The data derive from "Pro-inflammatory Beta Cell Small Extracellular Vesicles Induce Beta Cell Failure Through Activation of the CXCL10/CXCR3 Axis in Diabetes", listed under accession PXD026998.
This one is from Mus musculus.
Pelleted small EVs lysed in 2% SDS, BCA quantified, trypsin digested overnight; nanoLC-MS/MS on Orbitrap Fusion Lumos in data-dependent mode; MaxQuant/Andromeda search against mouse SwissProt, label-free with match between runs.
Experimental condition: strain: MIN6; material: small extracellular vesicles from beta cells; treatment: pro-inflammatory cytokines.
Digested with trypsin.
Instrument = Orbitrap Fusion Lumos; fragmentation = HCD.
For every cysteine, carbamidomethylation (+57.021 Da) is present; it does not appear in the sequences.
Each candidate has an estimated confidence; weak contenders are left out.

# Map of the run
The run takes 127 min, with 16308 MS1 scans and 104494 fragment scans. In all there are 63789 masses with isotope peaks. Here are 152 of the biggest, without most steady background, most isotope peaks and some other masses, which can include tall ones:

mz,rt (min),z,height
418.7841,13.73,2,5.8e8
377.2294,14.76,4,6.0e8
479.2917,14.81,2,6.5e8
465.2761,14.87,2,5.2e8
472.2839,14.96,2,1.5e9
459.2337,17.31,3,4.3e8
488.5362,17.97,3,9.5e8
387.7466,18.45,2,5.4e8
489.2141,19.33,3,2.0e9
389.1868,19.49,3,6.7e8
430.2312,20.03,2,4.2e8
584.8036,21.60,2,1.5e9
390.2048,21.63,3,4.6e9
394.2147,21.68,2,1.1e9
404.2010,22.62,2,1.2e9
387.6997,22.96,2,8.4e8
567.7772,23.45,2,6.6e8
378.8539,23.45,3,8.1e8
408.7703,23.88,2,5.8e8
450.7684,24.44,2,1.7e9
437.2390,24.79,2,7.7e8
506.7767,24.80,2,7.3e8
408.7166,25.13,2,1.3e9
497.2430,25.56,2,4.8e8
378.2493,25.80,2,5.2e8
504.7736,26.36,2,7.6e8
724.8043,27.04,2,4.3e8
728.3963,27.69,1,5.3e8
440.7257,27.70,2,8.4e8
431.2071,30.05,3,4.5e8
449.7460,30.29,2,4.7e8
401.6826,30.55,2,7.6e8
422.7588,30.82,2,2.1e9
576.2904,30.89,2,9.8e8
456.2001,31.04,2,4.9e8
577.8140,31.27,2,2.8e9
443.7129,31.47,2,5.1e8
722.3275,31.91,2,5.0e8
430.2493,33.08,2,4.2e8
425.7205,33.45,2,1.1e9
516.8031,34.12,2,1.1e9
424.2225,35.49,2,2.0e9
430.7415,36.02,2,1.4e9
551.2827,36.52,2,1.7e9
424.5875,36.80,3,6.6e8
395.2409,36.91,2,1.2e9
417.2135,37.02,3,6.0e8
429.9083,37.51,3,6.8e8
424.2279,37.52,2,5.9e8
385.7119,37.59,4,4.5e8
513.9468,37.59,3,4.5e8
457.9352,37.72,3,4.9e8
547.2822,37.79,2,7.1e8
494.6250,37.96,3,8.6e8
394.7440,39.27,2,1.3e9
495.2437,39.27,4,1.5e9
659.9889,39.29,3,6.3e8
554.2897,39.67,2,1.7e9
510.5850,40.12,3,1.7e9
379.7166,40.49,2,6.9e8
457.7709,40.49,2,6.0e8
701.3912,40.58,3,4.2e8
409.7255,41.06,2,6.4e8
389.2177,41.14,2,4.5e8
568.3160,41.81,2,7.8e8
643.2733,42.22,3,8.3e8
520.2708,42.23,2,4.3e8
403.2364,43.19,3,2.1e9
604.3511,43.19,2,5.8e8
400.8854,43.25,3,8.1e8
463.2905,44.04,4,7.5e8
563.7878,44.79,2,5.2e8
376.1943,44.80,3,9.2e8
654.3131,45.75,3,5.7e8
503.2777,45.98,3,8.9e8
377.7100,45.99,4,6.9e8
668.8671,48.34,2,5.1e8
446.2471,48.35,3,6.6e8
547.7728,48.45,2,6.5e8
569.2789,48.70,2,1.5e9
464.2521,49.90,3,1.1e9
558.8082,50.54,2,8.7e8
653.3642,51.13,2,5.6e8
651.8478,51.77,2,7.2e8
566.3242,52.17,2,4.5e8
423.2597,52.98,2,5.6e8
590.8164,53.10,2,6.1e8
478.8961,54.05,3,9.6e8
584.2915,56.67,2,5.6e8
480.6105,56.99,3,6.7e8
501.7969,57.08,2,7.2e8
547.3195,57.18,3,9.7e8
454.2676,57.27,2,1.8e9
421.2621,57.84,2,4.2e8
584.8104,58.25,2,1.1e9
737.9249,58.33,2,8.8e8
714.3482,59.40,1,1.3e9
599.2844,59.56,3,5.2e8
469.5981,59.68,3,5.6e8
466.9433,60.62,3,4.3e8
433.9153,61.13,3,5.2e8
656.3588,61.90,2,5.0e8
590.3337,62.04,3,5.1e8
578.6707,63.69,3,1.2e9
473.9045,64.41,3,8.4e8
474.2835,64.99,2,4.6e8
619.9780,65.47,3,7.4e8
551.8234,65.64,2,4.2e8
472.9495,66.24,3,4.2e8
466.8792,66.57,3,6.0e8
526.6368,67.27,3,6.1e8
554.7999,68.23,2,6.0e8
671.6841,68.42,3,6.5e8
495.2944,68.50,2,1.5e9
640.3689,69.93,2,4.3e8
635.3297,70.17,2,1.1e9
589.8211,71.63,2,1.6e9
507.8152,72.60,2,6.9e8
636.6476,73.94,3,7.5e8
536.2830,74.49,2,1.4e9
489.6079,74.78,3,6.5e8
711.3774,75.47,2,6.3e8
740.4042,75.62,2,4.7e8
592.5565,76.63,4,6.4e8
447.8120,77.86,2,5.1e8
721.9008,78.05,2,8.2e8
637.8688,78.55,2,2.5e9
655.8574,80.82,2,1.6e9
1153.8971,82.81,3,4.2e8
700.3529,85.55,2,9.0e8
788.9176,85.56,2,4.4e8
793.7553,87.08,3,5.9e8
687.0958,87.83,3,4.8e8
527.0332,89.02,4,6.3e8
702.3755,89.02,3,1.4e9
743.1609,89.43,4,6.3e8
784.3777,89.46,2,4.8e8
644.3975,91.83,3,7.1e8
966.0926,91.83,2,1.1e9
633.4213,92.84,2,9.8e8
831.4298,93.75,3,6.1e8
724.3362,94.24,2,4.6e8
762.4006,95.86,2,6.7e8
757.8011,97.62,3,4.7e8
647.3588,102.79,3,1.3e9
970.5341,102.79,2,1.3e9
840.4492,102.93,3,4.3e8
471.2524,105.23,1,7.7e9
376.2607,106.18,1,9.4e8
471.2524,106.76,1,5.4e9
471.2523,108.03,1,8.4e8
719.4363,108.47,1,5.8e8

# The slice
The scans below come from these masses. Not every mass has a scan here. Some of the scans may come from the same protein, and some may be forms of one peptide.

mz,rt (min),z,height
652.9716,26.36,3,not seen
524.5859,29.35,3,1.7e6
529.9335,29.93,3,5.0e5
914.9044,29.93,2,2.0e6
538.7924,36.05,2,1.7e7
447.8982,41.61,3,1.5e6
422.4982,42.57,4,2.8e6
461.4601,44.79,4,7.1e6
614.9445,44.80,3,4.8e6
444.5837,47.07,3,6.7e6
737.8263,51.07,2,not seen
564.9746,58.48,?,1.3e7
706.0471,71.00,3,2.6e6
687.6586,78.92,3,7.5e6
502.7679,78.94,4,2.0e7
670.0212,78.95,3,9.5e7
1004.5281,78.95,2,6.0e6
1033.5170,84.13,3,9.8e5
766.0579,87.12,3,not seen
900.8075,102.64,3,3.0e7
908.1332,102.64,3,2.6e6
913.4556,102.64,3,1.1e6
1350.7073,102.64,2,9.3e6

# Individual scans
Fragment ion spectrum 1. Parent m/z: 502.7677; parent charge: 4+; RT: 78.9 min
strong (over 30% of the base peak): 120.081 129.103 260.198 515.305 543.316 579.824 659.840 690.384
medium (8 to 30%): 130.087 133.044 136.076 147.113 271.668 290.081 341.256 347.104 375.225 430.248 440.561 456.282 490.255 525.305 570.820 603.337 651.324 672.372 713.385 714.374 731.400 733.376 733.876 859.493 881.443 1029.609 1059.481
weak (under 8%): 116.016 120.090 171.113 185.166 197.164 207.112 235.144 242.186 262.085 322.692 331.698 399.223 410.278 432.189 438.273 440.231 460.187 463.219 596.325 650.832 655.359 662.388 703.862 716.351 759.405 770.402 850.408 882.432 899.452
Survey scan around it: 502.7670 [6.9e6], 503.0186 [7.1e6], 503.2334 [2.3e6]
Match: KVLDSFCEGLKQLDDLK
Chance of being right: 0.99
Fragment annotation:
Imm-F: 120.081
y1-H2O: 129.103
y1-NH3: 130.087
Imm-C(cam): 133.044
y1: 147.113
GL internal: 171.113
y2-H2O: 242.186
y2: 260.198
CE-CO internal: 262.085
CE internal: 290.081
b3: 341.256
CEG internal: 347.104
y3: 375.225
y7++: 430.248
b4-H2O: 438.273
y11+++: 440.231
b4: 456.282
CEGL internal: 460.187
LDSF internal: 463.219
y4: 490.255
y9++: 515.305
b5-H2O: 525.305
b5: 543.316
y10-H2O++: 570.820
y10++: 579.824
y5: 603.337
y11-H2O++: 650.832
y11-NH3++: 651.324
y11++: 659.840
a6: 662.388
b6-H2O: 672.372
b6: 690.384
y6-H2O: 713.385
y6-NH3: 714.374
y6: 731.400
y12++: 733.376
y12++ isotope: 733.876
b7: 850.408
y7: 859.493
y15-NH3++: 882.432

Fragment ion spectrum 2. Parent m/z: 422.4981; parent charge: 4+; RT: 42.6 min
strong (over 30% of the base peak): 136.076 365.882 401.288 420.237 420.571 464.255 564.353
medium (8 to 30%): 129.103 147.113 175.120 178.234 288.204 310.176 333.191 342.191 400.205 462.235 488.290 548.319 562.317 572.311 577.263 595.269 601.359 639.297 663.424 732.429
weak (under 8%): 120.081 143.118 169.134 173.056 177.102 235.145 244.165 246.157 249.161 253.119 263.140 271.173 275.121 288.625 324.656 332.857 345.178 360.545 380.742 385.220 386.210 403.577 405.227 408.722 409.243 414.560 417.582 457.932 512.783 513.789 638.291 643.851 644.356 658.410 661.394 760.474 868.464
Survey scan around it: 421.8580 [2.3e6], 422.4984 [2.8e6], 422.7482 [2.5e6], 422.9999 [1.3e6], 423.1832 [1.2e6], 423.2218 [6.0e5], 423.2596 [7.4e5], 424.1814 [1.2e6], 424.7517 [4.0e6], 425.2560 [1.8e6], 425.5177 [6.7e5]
Match: RLDREEKPVYILR
Chance of being right: 0.99
Protein: Cadherin-6 (Cdh6, P97326)
Fragment annotation:
Imm-Y: 136.076
y1: 175.120
y2-NH3: 271.173
y2: 288.204
b8+++: 342.191
y6++: 380.742
b3: 385.220
b6++: 400.205
y3: 401.288
b7++: 464.255
KPVY internal: 488.290
b8++: 512.783
b9++: 562.317
y4: 564.353
b10++: 643.851
b10++ isotope: 644.356
y5: 663.424
y6: 760.474

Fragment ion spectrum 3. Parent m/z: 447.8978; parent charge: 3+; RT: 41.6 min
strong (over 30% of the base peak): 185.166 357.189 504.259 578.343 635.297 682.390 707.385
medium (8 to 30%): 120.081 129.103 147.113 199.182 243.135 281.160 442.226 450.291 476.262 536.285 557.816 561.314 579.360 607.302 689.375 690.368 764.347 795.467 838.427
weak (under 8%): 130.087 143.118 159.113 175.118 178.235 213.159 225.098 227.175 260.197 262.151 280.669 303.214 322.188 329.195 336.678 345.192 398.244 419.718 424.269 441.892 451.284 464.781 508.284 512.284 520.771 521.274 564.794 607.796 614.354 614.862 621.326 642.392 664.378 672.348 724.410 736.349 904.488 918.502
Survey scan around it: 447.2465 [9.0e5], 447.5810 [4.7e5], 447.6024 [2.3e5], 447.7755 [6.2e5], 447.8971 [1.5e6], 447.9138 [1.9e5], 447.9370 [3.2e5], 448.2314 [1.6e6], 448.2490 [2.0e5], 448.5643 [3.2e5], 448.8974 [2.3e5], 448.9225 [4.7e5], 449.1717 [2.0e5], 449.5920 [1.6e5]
Match: REAFMEQFRK
Chance of being right: 0.99
Protein: Tubulin gamma-1 chain (Tubg1, P83887)
Fragment annotation:
Imm-F: 120.081
y1-H2O: 129.103
y1-NH3: 130.087
y1: 147.113
y4-NH3++: 281.160
y2: 303.214
a3: 329.195
y5-H2O++: 345.192
b3: 357.189
y6++: 419.718
p-H2O+++: 441.892
p-NH3+++: 442.226
a4: 476.262
b4: 504.259
y4-NH3: 561.314
y4: 578.343
a5: 607.302
b5: 635.297
y5-H2O: 689.375
y5-NH3: 690.368
y5: 707.385
a6: 736.349
b6: 764.347
y6: 838.427

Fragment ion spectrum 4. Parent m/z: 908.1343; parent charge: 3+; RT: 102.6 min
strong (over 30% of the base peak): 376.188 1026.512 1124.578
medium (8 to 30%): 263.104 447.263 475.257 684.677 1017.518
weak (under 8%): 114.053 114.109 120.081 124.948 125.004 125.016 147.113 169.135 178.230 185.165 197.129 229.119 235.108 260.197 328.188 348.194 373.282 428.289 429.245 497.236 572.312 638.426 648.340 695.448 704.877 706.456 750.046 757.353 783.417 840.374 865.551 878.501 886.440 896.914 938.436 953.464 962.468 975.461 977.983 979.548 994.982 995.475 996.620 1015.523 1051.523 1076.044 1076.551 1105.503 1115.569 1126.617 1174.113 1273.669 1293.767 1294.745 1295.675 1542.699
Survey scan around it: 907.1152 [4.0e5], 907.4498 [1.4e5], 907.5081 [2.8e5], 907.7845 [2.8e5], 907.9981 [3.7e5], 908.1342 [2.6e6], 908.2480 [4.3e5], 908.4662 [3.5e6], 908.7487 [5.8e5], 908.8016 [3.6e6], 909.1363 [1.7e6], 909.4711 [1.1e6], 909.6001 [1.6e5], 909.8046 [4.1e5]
Match: FDLVPVPPNLYGDFFTGDAYVILK with a sodium ion in place of a proton (+21.982 Da) (unlocalised)
Chance of being right: 0.90
Fragment annotation:
Imm-F: 120.081
y1: 147.113
VP-CO internal: 169.135
VP internal: 197.129
DL internal: 229.119
a2: 235.108
y2: 260.197
b2: 263.104
DLV internal: 328.188
a3: 348.194
y3: 373.282
b3: 376.188
a4: 447.263
b4: 475.257
b5: 572.312
y6: 706.456
y8: 878.501
y17++: 977.983
y9: 979.548
y18++: 1026.512
y19++: 1076.044
y19++ isotope: 1076.551
y20-H2O++: 1115.569
y20++: 1124.578
y10: 1126.617
y21++: 1174.113
b12-NH3: 1295.675

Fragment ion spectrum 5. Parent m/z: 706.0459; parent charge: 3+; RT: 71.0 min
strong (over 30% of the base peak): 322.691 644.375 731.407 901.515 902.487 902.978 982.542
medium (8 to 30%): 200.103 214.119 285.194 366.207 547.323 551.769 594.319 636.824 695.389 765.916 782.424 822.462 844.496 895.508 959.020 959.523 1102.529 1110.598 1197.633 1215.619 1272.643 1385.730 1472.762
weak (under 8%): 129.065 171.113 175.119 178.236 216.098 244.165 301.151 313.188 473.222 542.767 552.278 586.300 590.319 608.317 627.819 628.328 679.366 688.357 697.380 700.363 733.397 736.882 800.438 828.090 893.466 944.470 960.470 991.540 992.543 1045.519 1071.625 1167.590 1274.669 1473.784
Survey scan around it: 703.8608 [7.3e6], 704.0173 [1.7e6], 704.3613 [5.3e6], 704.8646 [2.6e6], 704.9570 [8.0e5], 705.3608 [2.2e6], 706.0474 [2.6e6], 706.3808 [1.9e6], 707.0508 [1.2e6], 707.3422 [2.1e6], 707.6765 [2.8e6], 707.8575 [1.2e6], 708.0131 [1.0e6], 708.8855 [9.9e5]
Match: AGALCLSRDTGLGLSPTASLR
Chance of being right: 0.99
Fragment annotation:
b2: 129.065
GL internal: 171.113
y1: 175.119
b3: 200.103
a4: 285.194
b4: 313.188
y6++: 322.691
y7++: 366.207
b5: 473.222
b11-H2O++: 542.767
y5: 547.323
b11++: 551.769
b6: 586.300
b12++: 608.317
b13-H2O++: 627.819
b13++: 636.824
y6: 644.375
p-NH3+++: 700.363
y7: 731.407
b15++: 736.882
y15++: 765.916
y16++: 822.462
y8: 844.496
y17-H2O++: 893.466
y9: 901.515
y17++: 902.487
b9: 944.470
y18++: 959.020
y18++ isotope: 959.523
b10: 1045.519
y11: 1071.625
b11: 1102.529
b12: 1215.619
b13: 1272.643
b14: 1385.730
b15: 1472.762
Likely also present: VNSQSLSPYLFR, charge 2, m/z 705.88; its peaks: b2 214.119, b3 301.151, y5 695.389, y6 782.424, y7 895.508, y8 982.542, y9 1110.598, y10 1197.633

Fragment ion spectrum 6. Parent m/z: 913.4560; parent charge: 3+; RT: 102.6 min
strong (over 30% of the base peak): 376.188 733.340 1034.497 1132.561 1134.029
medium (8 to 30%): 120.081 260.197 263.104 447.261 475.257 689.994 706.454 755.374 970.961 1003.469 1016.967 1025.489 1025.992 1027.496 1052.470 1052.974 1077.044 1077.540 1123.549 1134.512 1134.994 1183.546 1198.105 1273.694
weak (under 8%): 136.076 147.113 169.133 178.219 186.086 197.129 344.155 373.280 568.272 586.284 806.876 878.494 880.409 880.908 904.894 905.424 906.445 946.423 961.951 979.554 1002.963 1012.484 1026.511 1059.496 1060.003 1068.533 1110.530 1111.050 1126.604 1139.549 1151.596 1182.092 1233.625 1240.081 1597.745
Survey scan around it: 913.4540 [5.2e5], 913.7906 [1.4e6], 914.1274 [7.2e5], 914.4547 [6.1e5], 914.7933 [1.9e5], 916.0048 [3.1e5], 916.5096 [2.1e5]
Against scan 4, the neutral mass is about 15.97 Da heavier. Shared peaks include scan 4's b4, y1, y2, y3, y6, y8, y9 and y10. Shifted by that mass, divided by the ion's charge: scan 4's y18++ to 1034.497, y20++ to 1132.561, y21++ to 1182.092.
Match: FDLVPVPPNLYGDFFTGDAYVILK + a calcium ion in place of two protons (+37.947 Da) (site open)
Chance of being right: 0.90
Fragment annotation:
Imm-F: 120.081
Imm-Y: 136.076
y1: 147.113
VP-CO internal: 169.133
VP internal: 197.129
y2: 260.197
b2: 263.104
y3: 373.280
b3: 376.188
a4: 447.261
b4: 475.257
y6: 706.454
y13-H2O++: 733.340
y8: 878.494
y15++: 880.409
y15++ isotope: 880.908
y9: 979.554
y18-H2O++: 1025.489
y18-NH3++: 1025.992
y18++: 1034.497
y20-H2O++: 1123.549
y10: 1126.604
y20++: 1132.561
y21++: 1182.092
y11: 1273.694

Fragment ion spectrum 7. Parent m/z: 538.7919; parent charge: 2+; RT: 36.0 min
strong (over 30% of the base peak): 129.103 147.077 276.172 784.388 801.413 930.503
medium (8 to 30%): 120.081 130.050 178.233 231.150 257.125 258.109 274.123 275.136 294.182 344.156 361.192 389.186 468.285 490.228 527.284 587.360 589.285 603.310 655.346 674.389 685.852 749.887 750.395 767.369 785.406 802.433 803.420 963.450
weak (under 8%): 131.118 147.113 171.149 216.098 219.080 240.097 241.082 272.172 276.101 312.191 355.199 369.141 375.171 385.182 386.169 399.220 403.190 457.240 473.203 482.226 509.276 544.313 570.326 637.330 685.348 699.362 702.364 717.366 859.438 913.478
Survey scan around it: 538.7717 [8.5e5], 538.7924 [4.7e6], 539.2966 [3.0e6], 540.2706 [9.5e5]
Match: FKPTLSQQQ
Chance of being right: 0.99
Fragment annotation:
Imm-F: 120.081
y1-NH3: 130.050
y1: 147.077
SQ internal: 216.098
y2-H2O: 257.125
y2-NH3: 258.109
y2: 275.136
b2: 276.172
b5++: 294.182
PTL internal: 312.191
SQQ internal: 344.156
y3-H2O: 385.182
y3-NH3: 386.169
y3: 403.190
LSQQ internal: 457.240
y4-NH3: 473.203
y4: 490.228
PTLSQ internal: 527.284
b5-NH3: 570.326
b5: 587.360
y5: 603.310
PTLSQQ internal: 655.346
b6: 674.389
y7-NH3: 784.388
y7: 801.413
b8-NH3: 913.478
b8: 930.503

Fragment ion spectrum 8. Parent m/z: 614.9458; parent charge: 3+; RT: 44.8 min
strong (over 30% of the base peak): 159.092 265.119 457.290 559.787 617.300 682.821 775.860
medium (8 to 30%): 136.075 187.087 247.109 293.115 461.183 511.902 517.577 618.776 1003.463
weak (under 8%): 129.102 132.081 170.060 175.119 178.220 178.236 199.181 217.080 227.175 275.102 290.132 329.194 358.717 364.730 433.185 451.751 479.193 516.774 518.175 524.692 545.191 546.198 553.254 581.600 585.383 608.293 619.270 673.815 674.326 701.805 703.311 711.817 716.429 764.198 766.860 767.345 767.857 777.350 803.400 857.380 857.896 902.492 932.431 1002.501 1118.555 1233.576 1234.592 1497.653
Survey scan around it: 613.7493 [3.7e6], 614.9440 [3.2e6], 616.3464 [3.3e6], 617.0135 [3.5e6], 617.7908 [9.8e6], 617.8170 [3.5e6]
Match: EYWMDSEGEMKPGRK
Chance of being right: 0.99
Protein: Activated RNA polymerase II transcriptional coactivator p15 (Sub1, P11031)
Fragment annotation:
y1-H2O: 129.102
Imm-Y: 136.075
Imm-W: 159.092
SE internal: 217.080
a2: 265.119
b2-H2O: 275.102
b2: 293.115
y6++: 358.717
y8++: 451.751
y4: 457.290
b3-H2O: 461.183
b3: 479.193
y13+++: 517.577
y10++: 559.787
y5: 585.383
y11-H2O++: 608.293
y11++: 617.300
y12-H2O++: 673.815
y12++: 682.821
y6: 716.429
y13-H2O++: 766.860
y13-NH3++: 767.345
y13++: 775.860
y8: 902.492
y10: 1118.555

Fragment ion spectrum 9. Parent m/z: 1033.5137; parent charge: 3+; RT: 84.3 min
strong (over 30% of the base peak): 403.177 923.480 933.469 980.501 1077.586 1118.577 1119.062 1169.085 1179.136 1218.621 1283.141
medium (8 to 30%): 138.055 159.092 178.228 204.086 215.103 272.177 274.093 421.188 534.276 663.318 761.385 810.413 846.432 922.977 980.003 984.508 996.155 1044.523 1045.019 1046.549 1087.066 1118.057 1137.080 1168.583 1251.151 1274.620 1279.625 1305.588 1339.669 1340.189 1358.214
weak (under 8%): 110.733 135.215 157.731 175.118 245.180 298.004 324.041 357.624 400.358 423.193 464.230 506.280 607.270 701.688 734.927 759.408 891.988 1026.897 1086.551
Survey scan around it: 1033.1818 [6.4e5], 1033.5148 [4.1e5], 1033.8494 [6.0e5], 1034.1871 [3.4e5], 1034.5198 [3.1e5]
Match: FSWIEVTFENPQVQ[Deamidated]IHASPEHVVM[Oxidation]TR
Chance of being right: 0.55
Alternative assignments: FSWIEVTFENPQ[Deamidated]VQIHASPEHVVM[Oxidation]TR 0.10; FSWIEVTFEN[Deamidated]PQVQIHASPEHVVM[Oxidation]TR 0.10; FSWIEVTFENPQVQ[Deamidated]IHASP[Oxidation]EHVVMTR 0.05
Fragment annotation for the leading candidate:
Imm-W: 159.092
y1: 175.118
b3-H2O: 403.177
b3: 421.188
a4: 506.280
b4: 534.276
b5: 663.318
y13++: 761.385
y16++: 923.480
y17++: 980.501
y8: 984.508
y18++: 1045.019
y19-CH4SO++: 1086.551
y19++: 1118.577
y20-CH4SO++: 1137.080
y20++: 1169.085
y21++: 1218.621
y22-NH3++: 1274.620
y11: 1279.625
y22++: 1283.141
y23++: 1339.669

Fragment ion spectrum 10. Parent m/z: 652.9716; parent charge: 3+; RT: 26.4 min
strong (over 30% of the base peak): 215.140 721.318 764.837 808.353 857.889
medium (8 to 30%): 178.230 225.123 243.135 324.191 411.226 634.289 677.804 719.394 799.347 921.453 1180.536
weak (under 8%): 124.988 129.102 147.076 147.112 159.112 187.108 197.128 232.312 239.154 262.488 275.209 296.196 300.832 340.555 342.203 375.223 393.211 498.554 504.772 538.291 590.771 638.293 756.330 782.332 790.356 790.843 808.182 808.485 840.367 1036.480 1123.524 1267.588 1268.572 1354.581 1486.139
Match: ELVSSSSSGSDSDSEVEKK
Chance of being right: 0.99
Protein: Activated RNA polymerase II transcriptional coactivator p15 (Sub1, P11031)
Fragment annotation:
y1-H2O: 129.102
y1: 147.112
VS-CO internal: 159.112
VS internal: 187.108
a2: 215.140
b2-H2O: 225.123
b2: 243.135
y2: 275.209
b3-H2O: 324.191
b3: 342.203
b4-H2O: 411.226
y11++: 590.771
y12++: 634.289
y13++: 677.804
y6: 719.394
y14++: 721.318
y15-NH3++: 756.330
y15++: 764.837
y16-H2O++: 799.347
y16++: 808.353
y17++: 857.889
y8: 921.453
y9: 1036.480
y10: 1123.524
y11: 1180.536

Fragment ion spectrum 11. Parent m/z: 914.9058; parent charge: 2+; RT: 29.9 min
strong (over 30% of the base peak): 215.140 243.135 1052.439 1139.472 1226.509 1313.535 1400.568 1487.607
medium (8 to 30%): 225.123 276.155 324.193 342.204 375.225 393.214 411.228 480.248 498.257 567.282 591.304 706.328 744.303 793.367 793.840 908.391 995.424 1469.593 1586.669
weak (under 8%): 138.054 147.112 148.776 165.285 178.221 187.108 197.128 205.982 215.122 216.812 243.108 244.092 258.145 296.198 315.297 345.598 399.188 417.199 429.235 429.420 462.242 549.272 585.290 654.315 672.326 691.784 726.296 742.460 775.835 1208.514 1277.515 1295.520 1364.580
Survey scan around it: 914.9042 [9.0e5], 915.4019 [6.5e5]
Against scan 10, this peptide measures about 128.10 Da lighter. The peaks in common include scan 10's b2, b3 and y1. Shifted by that mass: that scan's y6 to 591.304 (y5 here), y8 to 793.367 (y7 here), y9 to 908.391 (y8 here), y10 to 995.424 (y9 here), y11 to 1052.439 (y10 here).
Match: ELVSSSSSGSDSDSEVEK
Chance of being right: 0.99
Protein: Activated RNA polymerase II transcriptional coactivator p15 (Sub1, P11031)
Fragment annotation:
y1: 147.112
VS internal: 187.108
a2: 215.140
b2-H2O: 225.123
b2: 243.135
y2-H2O: 258.145
y2: 276.155
b3-H2O: 324.193
b3: 342.204
y3: 375.225
b4-H2O: 411.228
b4: 429.235
b5-H2O: 498.257
b6-H2O: 585.290
y5: 591.304
b7-H2O: 672.326
y14-H2O++: 691.784
y6: 706.328
y15++: 744.303
y7: 793.367
y16++: 793.840
y8: 908.391
y9: 995.424
y10: 1052.439
y11: 1139.472
y12: 1226.509
y13-H2O: 1295.520
y13: 1313.535
y14: 1400.568
y15-H2O: 1469.593
y15: 1487.607
y16: 1586.669

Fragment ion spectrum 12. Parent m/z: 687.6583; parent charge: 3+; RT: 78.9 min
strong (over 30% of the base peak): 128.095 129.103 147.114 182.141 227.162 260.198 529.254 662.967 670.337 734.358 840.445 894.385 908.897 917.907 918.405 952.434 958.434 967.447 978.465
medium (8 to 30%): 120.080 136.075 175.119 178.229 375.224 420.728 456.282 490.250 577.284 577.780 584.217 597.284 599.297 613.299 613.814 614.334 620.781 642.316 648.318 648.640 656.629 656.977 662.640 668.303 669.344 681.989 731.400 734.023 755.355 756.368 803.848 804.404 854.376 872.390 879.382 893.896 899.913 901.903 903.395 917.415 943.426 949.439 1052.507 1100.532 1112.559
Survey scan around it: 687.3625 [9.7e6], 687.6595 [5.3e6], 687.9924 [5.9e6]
Match: KVLDSFCEGLKQLDDLK and an iron(III) ion in place of three protons (+52.911 Da), position not fixed by the fragments
Chance of being right: 0.40
Fragment annotation:
Imm-F: 120.080
y1-H2O: 129.103
y1: 147.114
y2: 260.198
y3: 375.224
b4: 456.282
y4: 490.250
p-NH3+++: 681.989
y6: 731.400
y15-NH3++: 908.897
y16-NH3++: 958.434

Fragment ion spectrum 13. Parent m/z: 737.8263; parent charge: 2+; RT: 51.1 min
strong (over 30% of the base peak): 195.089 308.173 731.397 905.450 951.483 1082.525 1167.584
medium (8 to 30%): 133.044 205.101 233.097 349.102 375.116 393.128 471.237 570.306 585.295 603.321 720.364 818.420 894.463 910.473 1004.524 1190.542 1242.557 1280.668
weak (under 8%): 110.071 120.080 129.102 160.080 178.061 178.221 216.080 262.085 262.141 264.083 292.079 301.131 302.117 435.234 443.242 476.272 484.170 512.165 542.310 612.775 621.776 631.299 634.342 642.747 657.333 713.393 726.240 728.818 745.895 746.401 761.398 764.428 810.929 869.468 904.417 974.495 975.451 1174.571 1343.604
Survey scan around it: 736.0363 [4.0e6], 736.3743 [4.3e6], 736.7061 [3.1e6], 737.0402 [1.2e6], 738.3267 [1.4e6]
Match: MTCMGYPGTTLDK
Chance of being right: 0.99
Protein: Alpha-N-acetylgalactosaminidase (Naga, Q9QWR8)
Fragment annotation:
y1-H2O: 129.102
Imm-C(cam): 133.044
a2: 205.101
b2: 233.097
TC internal: 262.085
y2: 262.141
CM-CO internal: 264.083
CM internal: 292.079
CMG internal: 349.102
b3-H2O: 375.116
b3: 393.128
y4: 476.272
CMGY internal: 512.165
PGTTLD internal: 585.295
y11-H2O++: 612.775
y11++: 621.776
y6: 634.342
y7-H2O: 713.393
b6-H2O: 726.240
p-H2O++: 728.818
y7: 731.397
y8: 894.463
y9: 951.483
y10: 1082.525
y11: 1242.557
y12: 1343.604
Likely also present: VWSQACLGACAPR, charge 2, m/z 738.35; its peaks: y6 631.299, y8 904.417, y9 975.451, y11 1190.542

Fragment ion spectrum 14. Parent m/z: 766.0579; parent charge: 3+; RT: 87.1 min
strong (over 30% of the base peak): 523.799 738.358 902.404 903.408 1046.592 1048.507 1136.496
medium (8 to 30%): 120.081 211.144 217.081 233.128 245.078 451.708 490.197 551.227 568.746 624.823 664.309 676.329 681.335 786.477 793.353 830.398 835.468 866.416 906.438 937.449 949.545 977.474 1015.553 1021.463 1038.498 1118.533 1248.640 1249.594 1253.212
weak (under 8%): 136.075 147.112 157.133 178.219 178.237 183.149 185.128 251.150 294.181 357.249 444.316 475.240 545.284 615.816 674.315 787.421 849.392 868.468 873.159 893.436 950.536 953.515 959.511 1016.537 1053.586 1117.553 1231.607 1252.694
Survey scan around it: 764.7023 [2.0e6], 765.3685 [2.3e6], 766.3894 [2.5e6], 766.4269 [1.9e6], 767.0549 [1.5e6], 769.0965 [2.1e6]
Match: LHFFMPGFAPLTAQGSQQYR
Chance of being right: 0.90
Fragment annotation:
Imm-F: 120.081
Imm-Y: 136.075
b2: 251.150
b4: 545.284
y11-H2O++: 615.816
y11++: 624.823
y5-NH3: 664.309
b5: 676.329
y5: 681.335
y6: 738.358
b7: 830.398
y7-NH3: 849.392
y7: 866.416
y8: 937.449
b8: 977.474
y9-NH3: 1021.463
y9: 1038.498
b9: 1048.507
y11-NH3: 1231.607
y11: 1248.640

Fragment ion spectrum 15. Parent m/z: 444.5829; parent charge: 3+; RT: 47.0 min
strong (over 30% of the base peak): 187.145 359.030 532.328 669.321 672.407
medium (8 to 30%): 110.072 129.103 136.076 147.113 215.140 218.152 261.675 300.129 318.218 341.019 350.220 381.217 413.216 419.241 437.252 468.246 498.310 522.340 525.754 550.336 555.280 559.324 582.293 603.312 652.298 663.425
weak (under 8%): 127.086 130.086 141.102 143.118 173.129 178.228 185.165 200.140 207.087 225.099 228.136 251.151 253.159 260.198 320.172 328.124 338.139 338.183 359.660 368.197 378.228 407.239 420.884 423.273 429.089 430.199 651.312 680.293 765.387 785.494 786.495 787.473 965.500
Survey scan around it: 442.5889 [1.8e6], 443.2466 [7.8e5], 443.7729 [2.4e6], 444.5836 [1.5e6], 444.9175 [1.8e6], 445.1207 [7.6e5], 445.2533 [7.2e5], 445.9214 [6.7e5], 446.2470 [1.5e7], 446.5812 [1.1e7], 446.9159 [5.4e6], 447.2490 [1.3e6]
Match: VIHSILNSSYAK
Chance of being right: 0.99
Protein: Tubulin gamma-1 chain (Tubg1, P83887) (or a close relative)
Fragment annotation:
Imm-H: 110.072
y1-H2O: 129.103
y1-NH3: 130.086
Imm-Y: 136.076
y1: 147.113
a2: 185.165
y2-H2O: 200.140
y2: 218.152
IHS-H2O internal: 320.172
SSY internal: 338.139
IHS internal: 338.183
b3: 350.220
y3: 381.217
b4-H2O: 419.241
b4: 437.252
y4: 468.246
a5: 522.340
b5-H2O: 532.328
b5: 550.336
y5: 555.280
y6-H2O: 651.312
y6-NH3: 652.298
b6: 663.425
y6: 669.321
y7-NH3: 765.387
y9-NH3: 965.500

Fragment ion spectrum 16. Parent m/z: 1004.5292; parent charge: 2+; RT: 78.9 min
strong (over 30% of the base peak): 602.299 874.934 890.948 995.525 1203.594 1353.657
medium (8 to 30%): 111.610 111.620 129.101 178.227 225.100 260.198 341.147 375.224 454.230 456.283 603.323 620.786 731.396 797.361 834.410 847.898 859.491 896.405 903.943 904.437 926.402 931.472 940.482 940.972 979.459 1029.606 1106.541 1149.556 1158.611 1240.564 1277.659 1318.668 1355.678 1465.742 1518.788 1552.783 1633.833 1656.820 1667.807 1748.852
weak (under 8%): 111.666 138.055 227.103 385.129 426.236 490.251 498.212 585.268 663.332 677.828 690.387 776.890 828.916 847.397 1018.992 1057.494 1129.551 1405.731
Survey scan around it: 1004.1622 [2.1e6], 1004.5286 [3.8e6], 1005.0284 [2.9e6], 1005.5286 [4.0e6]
Same neutral mass as scan 1, in a different charge state and at about the same time. Shared peaks include scan 1's b4, b6, y2, y3, y4, y6 and y7.
Match: KVLDSFCEGLKQLDDLK
Chance of being right: 0.99
Fragment annotation:
y1-H2O: 129.101
y2: 260.198
y3: 375.224
b4: 456.283
y4: 490.251
b6: 690.387
y6: 731.396
y13++: 776.890
y14++: 834.410
y7: 859.491
b15++: 874.934
y15++: 890.948
b16++: 931.472
y16++: 940.482
b8: 979.459
p-H2O++: 995.525
y9: 1029.606
b10: 1149.556
b11: 1277.659
y11: 1318.668
b12: 1405.731
y12: 1465.742
b13: 1518.788
y13: 1552.783
b14: 1633.833
y14: 1667.807
b15: 1748.852

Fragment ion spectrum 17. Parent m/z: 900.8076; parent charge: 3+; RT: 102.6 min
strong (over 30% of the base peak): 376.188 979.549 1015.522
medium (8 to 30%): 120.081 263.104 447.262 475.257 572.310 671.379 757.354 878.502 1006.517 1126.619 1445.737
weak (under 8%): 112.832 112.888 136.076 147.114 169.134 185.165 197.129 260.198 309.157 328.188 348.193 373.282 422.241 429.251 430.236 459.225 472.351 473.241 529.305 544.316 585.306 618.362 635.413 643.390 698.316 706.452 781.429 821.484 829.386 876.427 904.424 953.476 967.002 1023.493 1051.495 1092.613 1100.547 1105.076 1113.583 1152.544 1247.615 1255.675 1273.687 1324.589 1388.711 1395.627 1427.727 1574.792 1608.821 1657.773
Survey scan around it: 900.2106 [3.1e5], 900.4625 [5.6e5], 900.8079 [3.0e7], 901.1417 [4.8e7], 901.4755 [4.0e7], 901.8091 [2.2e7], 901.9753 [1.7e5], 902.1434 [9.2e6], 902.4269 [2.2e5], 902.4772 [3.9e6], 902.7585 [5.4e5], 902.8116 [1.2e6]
Relative to scan 4, this peptide measures about 21.98 Da lighter. The peaks in common include scan 4's b5, y1, y2, y3, y6, y8, y9 and y10. Shifted by that mass, divided by the ion's charge: that scan's y17++ to 967.002, y18++ to 1015.522, y20++ to 1113.583.
Match: FDLVPVPPNLYGDFFTGDAYVILK
Chance of being right: 0.99
Fragment annotation:
Imm-F: 120.081
Imm-Y: 136.076
y1: 147.114
VP-CO internal: 169.134
VP internal: 197.129
y2: 260.198
b2: 263.104
PPN internal: 309.157
DLV internal: 328.188
a3: 348.193
y3: 373.282
b3: 376.188
PPNL internal: 422.241
a4: 447.262
y4: 472.351
b4: 475.257
a5: 544.316
b5: 572.310
PPNLY internal: 585.306
PVPPNL internal: 618.362
y5: 635.413
b6: 671.379
y6: 706.452
y7: 821.484
y8: 878.502
y17++: 967.002
y9: 979.549
y18-H2O++: 1006.517
y18++: 1015.522
b10: 1092.613
y20-NH3++: 1105.076
y20++: 1113.583
y10: 1126.619
b11: 1255.675
y11: 1273.687
y12: 1388.711
b13: 1427.727
y13: 1445.737
b14: 1574.792

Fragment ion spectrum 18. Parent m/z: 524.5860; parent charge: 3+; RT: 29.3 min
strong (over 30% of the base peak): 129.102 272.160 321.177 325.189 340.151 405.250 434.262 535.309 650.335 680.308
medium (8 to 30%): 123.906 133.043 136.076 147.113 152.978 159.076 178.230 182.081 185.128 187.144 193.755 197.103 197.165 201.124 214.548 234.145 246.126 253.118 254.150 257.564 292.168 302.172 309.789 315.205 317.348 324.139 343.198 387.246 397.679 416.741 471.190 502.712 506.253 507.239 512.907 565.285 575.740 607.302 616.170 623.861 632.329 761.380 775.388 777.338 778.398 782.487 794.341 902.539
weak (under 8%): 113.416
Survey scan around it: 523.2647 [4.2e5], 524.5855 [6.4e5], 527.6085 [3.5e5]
Match: KYICDNQDTISSK
Chance of being right: 0.99
Fragment annotation:
y1-H2O: 129.102
Imm-C(cam): 133.043
Imm-Y: 136.076
y1: 147.113
IS internal: 201.124
y2: 234.145
b2: 292.168
TIS internal: 302.172
y3: 321.177
b6++: 397.679
b3: 405.250
y4: 434.262
y5: 535.309
b4: 565.285
y10-NH3++: 575.740
y6-H2O: 632.329
y6: 650.335
b5: 680.308
y7: 778.398

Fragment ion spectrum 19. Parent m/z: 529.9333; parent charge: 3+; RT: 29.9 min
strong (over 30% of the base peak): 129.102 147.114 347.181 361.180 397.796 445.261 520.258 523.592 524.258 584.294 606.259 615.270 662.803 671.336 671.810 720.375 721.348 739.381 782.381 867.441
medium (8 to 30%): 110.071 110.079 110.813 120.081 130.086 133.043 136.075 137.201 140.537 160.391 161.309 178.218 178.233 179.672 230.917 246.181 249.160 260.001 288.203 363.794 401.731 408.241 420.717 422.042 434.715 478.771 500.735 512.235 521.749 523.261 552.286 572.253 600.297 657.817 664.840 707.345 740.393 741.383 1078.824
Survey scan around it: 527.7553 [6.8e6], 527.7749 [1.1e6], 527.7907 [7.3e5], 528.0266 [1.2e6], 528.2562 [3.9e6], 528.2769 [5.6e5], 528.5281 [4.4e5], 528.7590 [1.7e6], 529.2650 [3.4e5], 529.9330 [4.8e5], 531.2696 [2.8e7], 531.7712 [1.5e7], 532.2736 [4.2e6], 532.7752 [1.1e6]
Match: NRQGQHFCGGSLVK
Chance of being right: 0.90
Fragment annotation:
Imm-H: 110.071
Imm-F: 120.081
y1-H2O: 129.102
y1-NH3: 130.086
Imm-C(cam): 133.043
y1: 147.114
y2: 246.181
b6++: 361.180
b7++: 434.715
p-NH3+++: 524.258
b5: 584.294
b11-H2O++: 606.259
b11++: 615.270
b12-H2O++: 662.803
b12++: 671.810
y7: 720.375
b6: 721.348
y8: 867.441

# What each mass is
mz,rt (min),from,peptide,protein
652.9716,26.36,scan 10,ELVSSSSSGSDSDSEVEKK,Sub1
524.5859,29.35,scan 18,KYICDNQDTISSK,-
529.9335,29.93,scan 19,NRQGQHFCGGSLVK,-
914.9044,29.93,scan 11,ELVSSSSSGSDSDSEVEK,Sub1
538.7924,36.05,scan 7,FKPTLSQQQ,-
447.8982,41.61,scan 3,REAFMEQFRK,Tubg1
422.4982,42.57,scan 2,RLDREEKPVYILR,Cdh6
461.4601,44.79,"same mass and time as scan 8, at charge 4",EYWMDSEGEMKPGRK,Sub1
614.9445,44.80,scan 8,EYWMDSEGEMKPGRK,Sub1
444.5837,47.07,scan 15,VIHSILNSSYAK,Tubg1 (or a close relative)
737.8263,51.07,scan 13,MTCMGYPGTTLDK,Naga
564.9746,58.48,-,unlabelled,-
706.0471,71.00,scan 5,AGALCLSRDTGLGLSPTASLR,-
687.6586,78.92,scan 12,KVLDSFCEGLKQLDDLK with an iron(III) ion in place of three protons (+52.911 Da) (unlocalised) (only a guess),-
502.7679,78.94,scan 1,KVLDSFCEGLKQLDDLK,-
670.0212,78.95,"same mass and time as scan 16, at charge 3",KVLDSFCEGLKQLDDLK,-
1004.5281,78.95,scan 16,KVLDSFCEGLKQLDDLK,-
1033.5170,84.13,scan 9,FSWIEVTFENPQVQ[Deamidated]IHASPEHVVM[Oxidation]TR (site uncertain),-
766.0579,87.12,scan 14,LHFFMPGFAPLTAQGSQQYR,-
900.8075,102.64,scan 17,FDLVPVPPNLYGDFFTGDAYVILK,-
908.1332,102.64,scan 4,"FDLVPVPPNLYGDFFTGDAYVILK plus a sodium ion in place of a proton (+21.982 Da), site not determined",-
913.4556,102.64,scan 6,FDLVPVPPNLYGDFFTGDAYVILK with a calcium ion in place of two protons (+37.947 Da) (unlocalised),-
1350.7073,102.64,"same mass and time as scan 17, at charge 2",FDLVPVPPNLYGDFFTGDAYVILK,-

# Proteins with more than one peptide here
- Scans 3 and 15: 2 peptides of Tubulin gamma-1 chain (Tubg1, P83887). These scans cover residues 73-84 and 401-410 of its 451 residues. 1 of the peptides could also come from a close relative.
- Scans 8, 10 and 11: 3 peptides of Activated RNA polymerase II transcriptional coactivator p15 (Sub1, P11031). These scans cover residues 6-24 and 87-101 of its 127 residues.